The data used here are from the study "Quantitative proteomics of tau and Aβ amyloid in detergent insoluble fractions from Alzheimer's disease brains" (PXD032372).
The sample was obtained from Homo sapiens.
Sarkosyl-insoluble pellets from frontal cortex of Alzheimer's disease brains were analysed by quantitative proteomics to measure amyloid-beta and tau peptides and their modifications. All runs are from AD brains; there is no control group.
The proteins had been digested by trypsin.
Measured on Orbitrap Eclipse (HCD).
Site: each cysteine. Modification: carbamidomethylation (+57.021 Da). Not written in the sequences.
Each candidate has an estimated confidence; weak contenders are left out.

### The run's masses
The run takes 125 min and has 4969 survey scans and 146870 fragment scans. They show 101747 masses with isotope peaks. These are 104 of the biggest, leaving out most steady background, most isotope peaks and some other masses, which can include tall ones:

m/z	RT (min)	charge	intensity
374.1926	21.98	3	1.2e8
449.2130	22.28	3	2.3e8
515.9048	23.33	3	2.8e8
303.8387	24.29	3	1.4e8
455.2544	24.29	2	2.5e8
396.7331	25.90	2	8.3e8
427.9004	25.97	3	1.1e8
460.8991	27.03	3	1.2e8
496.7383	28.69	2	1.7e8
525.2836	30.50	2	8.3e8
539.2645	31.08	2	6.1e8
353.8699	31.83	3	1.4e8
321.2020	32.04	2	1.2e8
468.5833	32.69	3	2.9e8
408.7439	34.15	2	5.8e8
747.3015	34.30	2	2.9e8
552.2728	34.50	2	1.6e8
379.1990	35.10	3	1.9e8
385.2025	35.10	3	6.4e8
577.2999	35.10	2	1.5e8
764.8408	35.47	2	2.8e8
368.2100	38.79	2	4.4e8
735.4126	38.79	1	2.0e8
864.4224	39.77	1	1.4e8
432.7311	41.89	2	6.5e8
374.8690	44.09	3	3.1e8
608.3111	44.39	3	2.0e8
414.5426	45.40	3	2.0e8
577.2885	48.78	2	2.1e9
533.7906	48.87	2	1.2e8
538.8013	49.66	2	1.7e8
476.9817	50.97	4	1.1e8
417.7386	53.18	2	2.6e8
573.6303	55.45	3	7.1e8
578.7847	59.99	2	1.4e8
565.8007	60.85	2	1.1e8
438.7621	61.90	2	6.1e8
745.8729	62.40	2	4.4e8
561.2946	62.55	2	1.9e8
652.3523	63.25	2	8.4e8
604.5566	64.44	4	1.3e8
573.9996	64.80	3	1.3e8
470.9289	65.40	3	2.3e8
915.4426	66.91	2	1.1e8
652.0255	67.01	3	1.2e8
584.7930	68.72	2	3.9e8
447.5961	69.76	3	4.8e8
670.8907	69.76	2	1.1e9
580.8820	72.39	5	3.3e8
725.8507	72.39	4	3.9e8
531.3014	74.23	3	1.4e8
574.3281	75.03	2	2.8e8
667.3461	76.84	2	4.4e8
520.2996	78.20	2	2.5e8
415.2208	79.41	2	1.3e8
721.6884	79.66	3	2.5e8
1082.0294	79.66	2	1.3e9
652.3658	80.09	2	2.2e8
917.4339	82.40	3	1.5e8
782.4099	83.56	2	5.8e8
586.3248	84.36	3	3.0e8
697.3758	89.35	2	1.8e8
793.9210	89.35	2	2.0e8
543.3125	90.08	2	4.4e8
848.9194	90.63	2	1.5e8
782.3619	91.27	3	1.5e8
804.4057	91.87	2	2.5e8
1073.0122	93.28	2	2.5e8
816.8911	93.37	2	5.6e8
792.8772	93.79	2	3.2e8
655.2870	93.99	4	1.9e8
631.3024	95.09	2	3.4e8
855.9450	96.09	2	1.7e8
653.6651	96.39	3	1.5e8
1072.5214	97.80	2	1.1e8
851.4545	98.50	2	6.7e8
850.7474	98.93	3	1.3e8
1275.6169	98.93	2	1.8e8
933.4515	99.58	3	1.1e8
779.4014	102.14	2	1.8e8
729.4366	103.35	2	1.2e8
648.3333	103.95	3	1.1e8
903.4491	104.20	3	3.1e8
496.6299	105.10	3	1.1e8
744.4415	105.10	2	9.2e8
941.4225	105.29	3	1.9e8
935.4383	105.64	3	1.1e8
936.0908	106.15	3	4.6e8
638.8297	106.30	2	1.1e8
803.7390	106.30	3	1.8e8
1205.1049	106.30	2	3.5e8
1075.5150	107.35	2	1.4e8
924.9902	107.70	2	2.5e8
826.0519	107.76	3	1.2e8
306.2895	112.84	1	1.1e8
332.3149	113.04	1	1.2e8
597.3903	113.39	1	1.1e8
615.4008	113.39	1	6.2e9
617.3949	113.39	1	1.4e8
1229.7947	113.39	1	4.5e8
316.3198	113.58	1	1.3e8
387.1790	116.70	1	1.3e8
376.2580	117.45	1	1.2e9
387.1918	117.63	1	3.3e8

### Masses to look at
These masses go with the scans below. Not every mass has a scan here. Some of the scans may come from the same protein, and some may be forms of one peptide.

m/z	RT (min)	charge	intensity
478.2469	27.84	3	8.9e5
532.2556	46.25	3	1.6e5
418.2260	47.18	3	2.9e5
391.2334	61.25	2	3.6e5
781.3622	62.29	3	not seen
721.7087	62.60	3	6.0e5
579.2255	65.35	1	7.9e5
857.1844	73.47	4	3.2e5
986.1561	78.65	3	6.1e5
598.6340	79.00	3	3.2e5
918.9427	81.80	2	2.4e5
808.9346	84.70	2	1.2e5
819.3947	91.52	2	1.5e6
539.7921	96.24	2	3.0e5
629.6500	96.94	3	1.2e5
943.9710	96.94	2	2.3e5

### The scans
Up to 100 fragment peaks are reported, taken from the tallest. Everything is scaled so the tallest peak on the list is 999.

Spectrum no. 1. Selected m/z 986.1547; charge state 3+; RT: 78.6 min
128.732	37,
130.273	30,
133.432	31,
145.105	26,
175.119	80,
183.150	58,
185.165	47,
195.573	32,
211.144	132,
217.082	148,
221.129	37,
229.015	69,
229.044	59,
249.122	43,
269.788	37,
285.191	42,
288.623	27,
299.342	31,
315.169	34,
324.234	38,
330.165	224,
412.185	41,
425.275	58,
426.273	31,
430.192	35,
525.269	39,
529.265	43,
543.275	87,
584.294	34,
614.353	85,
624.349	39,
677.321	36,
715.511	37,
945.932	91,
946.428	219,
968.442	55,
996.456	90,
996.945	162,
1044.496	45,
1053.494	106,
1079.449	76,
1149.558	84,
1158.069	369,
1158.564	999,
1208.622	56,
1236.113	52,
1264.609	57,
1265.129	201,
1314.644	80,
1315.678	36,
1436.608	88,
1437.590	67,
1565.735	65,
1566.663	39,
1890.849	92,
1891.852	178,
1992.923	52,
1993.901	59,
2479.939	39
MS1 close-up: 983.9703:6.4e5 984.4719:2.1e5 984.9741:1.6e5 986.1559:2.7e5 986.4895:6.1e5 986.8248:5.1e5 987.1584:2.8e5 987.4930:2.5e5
Interpreted peaks:
175.12	y1
1079.45	y9
1436.61	y12
1890.85	y16
945.93	y16 2+
996.46	y17 2+
1158.07	y20 2+
1236.11	y22 2+
1264.61	y23 2+
217.08	b2
330.17	b3
543.28	b6
1044.50	y18-NH3 2+
1149.56	y20-NH3 2+
525.27	b6-H2O
425.28	internal PIIT
1158.56	y20 2+ M+1
1891.85	y16 M+1
ID: TDIVGGVPIITPTQKEEVNECGESIDR (confidence 0.90)
Protein: Pleckstrin homology domain-containing family A member 1 (PLEKHA1, Q9HB21)

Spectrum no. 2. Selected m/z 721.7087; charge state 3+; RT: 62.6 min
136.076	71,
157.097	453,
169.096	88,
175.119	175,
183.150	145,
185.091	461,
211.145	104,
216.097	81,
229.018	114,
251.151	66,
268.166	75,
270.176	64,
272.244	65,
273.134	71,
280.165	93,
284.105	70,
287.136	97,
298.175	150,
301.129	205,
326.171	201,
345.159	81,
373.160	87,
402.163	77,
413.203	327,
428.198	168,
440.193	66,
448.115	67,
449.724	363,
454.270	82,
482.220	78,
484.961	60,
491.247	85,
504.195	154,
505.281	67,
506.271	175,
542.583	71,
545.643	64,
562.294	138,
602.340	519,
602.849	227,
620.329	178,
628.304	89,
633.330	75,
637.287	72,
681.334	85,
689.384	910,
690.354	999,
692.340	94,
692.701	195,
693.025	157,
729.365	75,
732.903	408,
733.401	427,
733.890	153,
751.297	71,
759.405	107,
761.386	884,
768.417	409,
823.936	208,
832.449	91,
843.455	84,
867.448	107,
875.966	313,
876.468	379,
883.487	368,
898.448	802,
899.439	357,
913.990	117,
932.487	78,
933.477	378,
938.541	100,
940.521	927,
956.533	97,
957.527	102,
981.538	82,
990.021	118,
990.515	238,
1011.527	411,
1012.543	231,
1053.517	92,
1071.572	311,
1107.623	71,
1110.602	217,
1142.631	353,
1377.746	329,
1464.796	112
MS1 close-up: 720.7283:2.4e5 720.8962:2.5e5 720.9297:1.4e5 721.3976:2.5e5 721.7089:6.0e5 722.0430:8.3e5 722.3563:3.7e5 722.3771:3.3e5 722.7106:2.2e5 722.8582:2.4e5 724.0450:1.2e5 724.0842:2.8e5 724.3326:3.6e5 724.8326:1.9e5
Interpreted peaks:
175.12	y1
562.29	y5
633.33	y6
690.35	y7
761.39	y8
898.45	y9
449.72	y9 2+
1011.53	y10
506.27	y10 2+
1110.60	y11
1377.75	y14
689.38	y14 2+
1464.80	y15
732.90	y15 2+
768.42	y16 2+
832.45	y17 2+
875.97	y18 2+
933.48	y19 2+
990.02	y20 2+
692.70	y21 3+
185.09	b2
298.18	b3
413.20	b4
1053.52	b11
273.13	y5-NH3 2+
759.41	y16-H2O 2+
823.94	y17-NH3 2+
867.45	y18-NH3 2+
280.17	b3-H2O
482.22	b5-H2O
157.10	a2
183.15	internal PL-CO
211.15	internal PL
216.10	internal SQ
251.15	internal LH
268.17	internal PGL
287.14	internal SQA
326.17	internal PLD
402.16	internal DSQA
733.40	y15 2+ M+1
876.47	y18 2+ M+1
990.52	y20 2+ M+1
ID: SPLDSQASPGLVLHAGAATSQR (confidence 0.99)
Protein: 3',5'-cyclic-AMP phosphodiesterase 4A (PDE4A, P27815)

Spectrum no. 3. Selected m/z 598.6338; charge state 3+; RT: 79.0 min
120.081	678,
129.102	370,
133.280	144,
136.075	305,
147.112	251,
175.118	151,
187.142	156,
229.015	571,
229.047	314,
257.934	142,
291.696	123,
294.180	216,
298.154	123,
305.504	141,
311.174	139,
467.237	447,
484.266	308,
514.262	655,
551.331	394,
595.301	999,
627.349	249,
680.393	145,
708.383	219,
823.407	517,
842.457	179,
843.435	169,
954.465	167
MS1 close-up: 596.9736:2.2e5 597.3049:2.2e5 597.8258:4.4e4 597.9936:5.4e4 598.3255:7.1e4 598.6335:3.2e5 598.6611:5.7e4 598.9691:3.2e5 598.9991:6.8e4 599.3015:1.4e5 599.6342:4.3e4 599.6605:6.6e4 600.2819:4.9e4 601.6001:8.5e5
Interpreted peaks:
147.11	y1
294.18	y2
514.26	y4
627.35	y5
842.46	y7
467.24	b3
595.30	b4
298.15	b4 2+
708.38	b5
823.41	b6
129.10	y1-H2O
954.47	y8-NH3
120.08	Imm-F
136.08	Imm-Y
ID: RYFQLDENTIGYFK (confidence 0.99)
Protein: Pleckstrin homology domain-containing family A member 1 (PLEKHA1, Q9HB21)

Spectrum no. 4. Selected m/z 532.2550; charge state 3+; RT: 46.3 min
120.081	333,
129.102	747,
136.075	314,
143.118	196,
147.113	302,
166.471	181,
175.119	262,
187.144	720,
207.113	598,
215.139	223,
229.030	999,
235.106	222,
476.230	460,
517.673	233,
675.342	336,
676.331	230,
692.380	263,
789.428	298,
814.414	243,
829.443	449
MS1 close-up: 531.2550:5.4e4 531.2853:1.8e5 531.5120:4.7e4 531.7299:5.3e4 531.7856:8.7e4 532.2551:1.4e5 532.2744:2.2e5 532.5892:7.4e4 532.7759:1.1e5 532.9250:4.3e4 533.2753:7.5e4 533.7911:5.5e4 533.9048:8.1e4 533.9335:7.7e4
Interpreted peaks: no ion series assigned
ID: unknown

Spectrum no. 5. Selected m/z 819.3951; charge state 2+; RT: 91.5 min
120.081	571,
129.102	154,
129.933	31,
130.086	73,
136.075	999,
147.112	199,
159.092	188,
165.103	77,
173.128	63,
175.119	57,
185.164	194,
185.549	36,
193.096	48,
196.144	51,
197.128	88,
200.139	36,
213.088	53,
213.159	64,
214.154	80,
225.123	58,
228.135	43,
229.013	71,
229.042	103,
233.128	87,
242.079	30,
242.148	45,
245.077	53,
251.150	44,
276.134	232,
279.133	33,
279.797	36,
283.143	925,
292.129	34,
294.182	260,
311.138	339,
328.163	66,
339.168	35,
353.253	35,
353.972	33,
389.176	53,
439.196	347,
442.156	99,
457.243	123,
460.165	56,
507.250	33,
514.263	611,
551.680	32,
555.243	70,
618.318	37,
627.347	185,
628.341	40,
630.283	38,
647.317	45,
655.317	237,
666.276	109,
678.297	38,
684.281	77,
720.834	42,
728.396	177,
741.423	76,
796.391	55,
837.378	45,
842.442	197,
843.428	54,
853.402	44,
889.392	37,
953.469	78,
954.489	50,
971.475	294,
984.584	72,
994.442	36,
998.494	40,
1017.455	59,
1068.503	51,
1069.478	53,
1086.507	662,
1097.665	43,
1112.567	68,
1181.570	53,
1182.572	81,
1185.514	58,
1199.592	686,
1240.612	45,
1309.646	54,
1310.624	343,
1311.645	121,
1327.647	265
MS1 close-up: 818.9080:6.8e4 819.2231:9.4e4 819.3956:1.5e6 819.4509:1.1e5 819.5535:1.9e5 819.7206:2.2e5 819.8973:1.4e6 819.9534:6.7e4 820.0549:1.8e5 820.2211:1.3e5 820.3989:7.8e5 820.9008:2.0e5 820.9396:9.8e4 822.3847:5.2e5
Relative to scan 3, this peptide measures about 156.10 Da lighter. The peaks in common include that scan's y1, y2, y4, y5 and y7. Shifted by that mass: that scan's b3 to 311.14 (b2 here), b4 to 439.20 (b3 here).
Interpreted peaks:
147.11	y1
294.18	y2
457.24	y3
514.26	y4
627.35	y5
728.40	y6
842.44	y7
971.48	y8
1086.51	y9
1199.59	y10
1327.65	y11
311.14	b2
439.20	b3
129.10	y1-H2O
130.09	y1-NH3
953.47	y8-H2O
1068.50	y9-H2O
1069.48	y9-NH3
1182.57	y10-NH3
1309.65	y11-H2O
1310.62	y11-NH3
655.32	y11-H2O 2+
283.14	a2
214.15	internal QL-CO
242.15	internal QL
245.08	internal DE
276.13	internal FQ
460.17	internal DENT
120.08	Imm-F
136.08	Imm-Y
ID: YFQLDENTIGYFK (confidence 0.99)
Protein: Pleckstrin homology domain-containing family A member 1 (PLEKHA1, Q9HB21)

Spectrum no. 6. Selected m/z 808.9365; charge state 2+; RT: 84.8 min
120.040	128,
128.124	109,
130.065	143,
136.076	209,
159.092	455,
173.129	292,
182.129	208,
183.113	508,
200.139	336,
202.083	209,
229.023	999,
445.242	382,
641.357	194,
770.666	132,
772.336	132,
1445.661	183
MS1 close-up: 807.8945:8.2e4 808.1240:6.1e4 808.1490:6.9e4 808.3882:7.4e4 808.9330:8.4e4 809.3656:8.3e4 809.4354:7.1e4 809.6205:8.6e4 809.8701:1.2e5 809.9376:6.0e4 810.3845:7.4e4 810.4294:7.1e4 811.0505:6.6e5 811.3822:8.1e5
Interpreted peaks:
445.24	y4
641.36	y6
202.08	b2
ID: SNFSLLTNVPVPSNK (confidence 0.60)
Protein: 3',5'-cyclic-AMP phosphodiesterase 4A (PDE4A, P27815), if the peptide is right

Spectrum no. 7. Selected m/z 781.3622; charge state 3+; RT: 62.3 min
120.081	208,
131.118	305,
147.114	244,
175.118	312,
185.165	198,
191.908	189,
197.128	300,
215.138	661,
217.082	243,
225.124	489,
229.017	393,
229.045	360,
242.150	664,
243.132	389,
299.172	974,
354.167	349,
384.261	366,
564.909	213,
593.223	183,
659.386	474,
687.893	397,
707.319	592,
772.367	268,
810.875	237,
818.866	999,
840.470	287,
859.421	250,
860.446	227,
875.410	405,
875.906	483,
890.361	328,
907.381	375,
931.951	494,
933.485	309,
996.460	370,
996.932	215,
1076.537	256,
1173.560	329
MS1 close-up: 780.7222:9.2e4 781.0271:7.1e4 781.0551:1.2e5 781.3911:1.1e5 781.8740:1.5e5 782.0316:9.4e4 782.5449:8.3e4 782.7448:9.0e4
Interpreted peaks: no ion series assigned
ID: unidentified

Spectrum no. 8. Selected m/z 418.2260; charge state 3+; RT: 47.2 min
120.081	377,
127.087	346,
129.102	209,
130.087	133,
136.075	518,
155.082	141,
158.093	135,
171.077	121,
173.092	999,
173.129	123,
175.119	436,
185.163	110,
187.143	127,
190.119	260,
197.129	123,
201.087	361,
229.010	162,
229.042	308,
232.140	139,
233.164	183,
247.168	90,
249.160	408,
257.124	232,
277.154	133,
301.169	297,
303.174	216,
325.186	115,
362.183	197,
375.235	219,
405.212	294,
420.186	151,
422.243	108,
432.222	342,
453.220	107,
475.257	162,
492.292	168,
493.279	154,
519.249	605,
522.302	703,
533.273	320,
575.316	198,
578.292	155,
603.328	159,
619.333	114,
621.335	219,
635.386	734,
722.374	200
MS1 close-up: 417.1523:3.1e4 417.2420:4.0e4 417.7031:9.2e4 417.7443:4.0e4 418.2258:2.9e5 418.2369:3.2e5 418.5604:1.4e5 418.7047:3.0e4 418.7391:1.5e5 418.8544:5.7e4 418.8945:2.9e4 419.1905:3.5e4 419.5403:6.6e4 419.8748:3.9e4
Interpreted peaks:
175.12	y1
232.14	y2
303.17	y3
432.22	y4
519.25	y5
493.28	b4
621.34	b5
158.09	y1-NH3
362.18	b3-H2O
603.33	b5-H2O
492.29	internal LHLQ
ID: ELHLQISEAGR (confidence 0.99)
Protein: C2 domain-containing protein 2 (C2CD2, Q9Y426)

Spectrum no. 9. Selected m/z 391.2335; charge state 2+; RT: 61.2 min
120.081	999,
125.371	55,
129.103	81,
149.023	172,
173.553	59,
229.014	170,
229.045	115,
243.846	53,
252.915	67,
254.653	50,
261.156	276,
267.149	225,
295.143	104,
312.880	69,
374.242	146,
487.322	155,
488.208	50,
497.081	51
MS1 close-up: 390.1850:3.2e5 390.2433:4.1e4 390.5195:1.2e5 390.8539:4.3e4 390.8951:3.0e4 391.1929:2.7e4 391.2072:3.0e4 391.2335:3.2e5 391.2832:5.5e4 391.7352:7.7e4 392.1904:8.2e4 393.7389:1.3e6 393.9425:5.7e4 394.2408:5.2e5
Interpreted peaks: no ion series assigned
ID: unidentified

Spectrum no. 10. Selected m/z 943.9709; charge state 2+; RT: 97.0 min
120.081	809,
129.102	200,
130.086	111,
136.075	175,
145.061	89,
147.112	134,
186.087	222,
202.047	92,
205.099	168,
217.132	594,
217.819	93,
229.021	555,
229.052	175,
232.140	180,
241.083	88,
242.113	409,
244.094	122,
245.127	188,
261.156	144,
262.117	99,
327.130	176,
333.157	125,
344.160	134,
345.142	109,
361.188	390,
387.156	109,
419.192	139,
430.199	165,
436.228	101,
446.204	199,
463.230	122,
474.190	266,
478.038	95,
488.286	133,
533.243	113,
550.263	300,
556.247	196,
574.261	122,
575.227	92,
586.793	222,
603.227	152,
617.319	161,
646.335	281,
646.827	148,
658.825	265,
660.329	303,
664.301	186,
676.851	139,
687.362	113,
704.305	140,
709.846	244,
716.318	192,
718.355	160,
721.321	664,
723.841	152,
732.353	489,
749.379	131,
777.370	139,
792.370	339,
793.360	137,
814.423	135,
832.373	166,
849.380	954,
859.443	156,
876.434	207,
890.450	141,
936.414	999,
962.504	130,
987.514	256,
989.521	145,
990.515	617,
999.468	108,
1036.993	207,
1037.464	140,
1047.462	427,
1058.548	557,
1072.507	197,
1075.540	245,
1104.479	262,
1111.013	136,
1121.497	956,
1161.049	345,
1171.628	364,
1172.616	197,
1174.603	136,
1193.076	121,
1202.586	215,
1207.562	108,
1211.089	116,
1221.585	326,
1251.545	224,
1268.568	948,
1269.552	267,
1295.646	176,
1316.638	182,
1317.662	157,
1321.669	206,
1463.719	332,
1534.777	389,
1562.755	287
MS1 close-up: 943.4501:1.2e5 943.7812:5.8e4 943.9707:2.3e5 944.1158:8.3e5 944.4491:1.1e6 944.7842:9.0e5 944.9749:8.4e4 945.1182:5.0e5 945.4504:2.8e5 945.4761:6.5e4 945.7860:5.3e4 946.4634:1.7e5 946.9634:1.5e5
Interpreted peaks:
147.11	y1
261.16	y2
488.29	y4
617.32	y5
859.44	y7
987.51	y8
1058.55	y9
1171.63	y10
345.14	b3
474.19	b4
603.23	b5
716.32	b6
129.10	y1-H2O
130.09	y1-NH3
327.13	b3-H2O
575.23	a5
ID: TDQEELLAQELENLNK (confidence 0.90)
Protein: 3',5'-cyclic-AMP phosphodiesterase 4A (PDE4A, P27815)

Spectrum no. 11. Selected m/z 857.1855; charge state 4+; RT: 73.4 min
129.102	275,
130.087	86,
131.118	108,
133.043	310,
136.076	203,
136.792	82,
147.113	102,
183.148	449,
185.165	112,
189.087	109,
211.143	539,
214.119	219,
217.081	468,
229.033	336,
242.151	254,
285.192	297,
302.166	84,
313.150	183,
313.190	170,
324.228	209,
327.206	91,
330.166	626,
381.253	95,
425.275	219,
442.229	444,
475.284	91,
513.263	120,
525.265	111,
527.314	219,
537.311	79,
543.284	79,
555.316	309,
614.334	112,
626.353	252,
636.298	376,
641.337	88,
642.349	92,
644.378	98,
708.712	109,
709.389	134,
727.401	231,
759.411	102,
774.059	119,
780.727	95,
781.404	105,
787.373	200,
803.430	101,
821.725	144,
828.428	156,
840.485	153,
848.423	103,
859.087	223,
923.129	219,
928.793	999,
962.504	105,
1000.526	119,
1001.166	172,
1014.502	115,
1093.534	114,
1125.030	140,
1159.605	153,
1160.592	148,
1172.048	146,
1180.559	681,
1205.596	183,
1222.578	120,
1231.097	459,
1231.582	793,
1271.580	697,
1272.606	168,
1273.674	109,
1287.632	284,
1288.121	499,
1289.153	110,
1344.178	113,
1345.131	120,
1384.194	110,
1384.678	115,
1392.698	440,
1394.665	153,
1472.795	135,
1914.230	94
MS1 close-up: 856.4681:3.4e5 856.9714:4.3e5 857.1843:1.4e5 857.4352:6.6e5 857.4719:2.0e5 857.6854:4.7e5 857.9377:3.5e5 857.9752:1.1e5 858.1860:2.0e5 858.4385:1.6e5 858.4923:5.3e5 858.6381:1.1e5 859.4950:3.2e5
Against scan 1, the neutral mass is about 469.27 Da heavier. Shared peaks include scan 1's b2, b3 and b6. Shifted by that mass, divided by the ion's charge: that scan's y1 to 644.38 (y5 here), y16 2+ to 1180.56 (y20 2+ here), y17 2+ to 1231.10 (y21 2+ here), y20 2+ to 1392.70 (y24 2+ here).
Interpreted peaks:
147.11	y1
644.38	y5
759.41	y6
1180.56	y20 2+
787.37	y20 3+
1231.10	y21 2+
1287.63	y22 2+
1344.18	y23 2+
1392.70	y24 2+
928.79	y24 3+
217.08	b2
330.17	b3
543.28	b6
642.35	b7
129.10	y1-H2O
130.09	y1-NH3
1172.05	y20-NH3 2+
1222.58	y21-NH3 2+
1384.19	y24-NH3 2+
525.27	b6-H2O
1160.59	b22-H2O 2+
189.09	a2
302.17	a3
214.12	internal VGG
313.19	internal VGGV
324.23	internal PII
327.21	internal IVGG
425.28	internal PIIT
133.04	Imm-C(cam)
ID: TDIVGGVPIITPTQKEEVNECGESIDRNNLK (confidence 0.90)
Protein: Pleckstrin homology domain-containing family A member 1 (PLEKHA1, Q9HB21)

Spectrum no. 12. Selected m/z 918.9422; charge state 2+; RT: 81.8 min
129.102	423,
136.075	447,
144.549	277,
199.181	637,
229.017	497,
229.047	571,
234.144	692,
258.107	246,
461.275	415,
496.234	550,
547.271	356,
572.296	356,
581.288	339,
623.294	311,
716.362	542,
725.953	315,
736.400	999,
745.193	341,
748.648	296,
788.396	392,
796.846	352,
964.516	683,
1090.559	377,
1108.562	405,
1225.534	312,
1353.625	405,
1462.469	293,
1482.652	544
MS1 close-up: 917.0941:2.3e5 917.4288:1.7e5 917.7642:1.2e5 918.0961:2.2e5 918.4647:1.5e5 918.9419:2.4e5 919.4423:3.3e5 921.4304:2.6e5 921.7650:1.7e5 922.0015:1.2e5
Interpreted peaks:
234.14	y2
461.28	y4
736.40	y6
964.52	y8
1353.63	y11
1482.65	y12
129.10	y1-H2O
572.30	y5-NH3
796.85	y13-H2O 2+
581.29	b5-H2O
199.18	a2
258.11	internal QE
ID: LLQEDNCDIFQNLSK (confidence 0.90)
Protein: 3',5'-cyclic-AMP phosphodiesterase 4A (PDE4A, P27815)

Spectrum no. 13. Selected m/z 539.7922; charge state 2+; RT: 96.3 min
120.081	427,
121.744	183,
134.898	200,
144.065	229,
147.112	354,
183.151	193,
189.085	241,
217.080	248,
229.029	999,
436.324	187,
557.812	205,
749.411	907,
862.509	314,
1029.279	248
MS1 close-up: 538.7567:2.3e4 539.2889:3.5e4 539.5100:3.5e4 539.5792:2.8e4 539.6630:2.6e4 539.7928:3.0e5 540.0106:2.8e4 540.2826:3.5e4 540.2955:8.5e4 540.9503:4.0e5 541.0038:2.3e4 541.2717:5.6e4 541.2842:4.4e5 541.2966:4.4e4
Interpreted peaks:
147.11	y1
749.41	y6
862.51	y7
217.08	b2
189.09	a2
120.08	Imm-F
ID: DTIFDNILK (confidence 0.70)
Protein: Guanine nucleotide-binding protein subunit alpha-12 (GNA12, Q03113), if the peptide is right

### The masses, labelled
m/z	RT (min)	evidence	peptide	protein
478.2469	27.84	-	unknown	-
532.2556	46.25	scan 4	unknown	-
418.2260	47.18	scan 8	ELHLQISEAGR	C2CD2
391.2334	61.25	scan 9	unknown	-
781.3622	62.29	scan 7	unknown	-
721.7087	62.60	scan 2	SPLDSQASPGLVLHAGAATSQR	PDE4A
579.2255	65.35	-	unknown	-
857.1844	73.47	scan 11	TDIVGGVPIITPTQKEEVNECGESIDRNNLK	PLEKHA1
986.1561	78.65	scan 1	TDIVGGVPIITPTQKEEVNECGESIDR	PLEKHA1
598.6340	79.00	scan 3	RYFQLDENTIGYFK	PLEKHA1
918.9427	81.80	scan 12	LLQEDNCDIFQNLSK	PDE4A
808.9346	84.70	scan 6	SNFSLLTNVPVPSNK (uncertain)	PDE4A, if the peptide is right
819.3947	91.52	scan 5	YFQLDENTIGYFK	PLEKHA1
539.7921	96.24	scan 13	DTIFDNILK (uncertain)	GNA12, if the peptide is right
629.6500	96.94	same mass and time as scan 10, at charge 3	TDQEELLAQELENLNK	PDE4A
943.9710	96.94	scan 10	TDQEELLAQELENLNK	PDE4A

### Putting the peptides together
- Scans 1, 3, 5 and 11: 4 peptides of Pleckstrin homology domain-containing family A member 1 (PLEKHA1, Q9HB21). These scans cover residues 143-173 and 211-224 of its 404 residues.
- Scans 2, 10 and 12: 3 peptides of 3',5'-cyclic-AMP phosphodiesterase 4A (PDE4A, P27815). These scans cover residues 121-142, 359-374 and 513-527 of its 886 residues. Scan 6 may belong here too.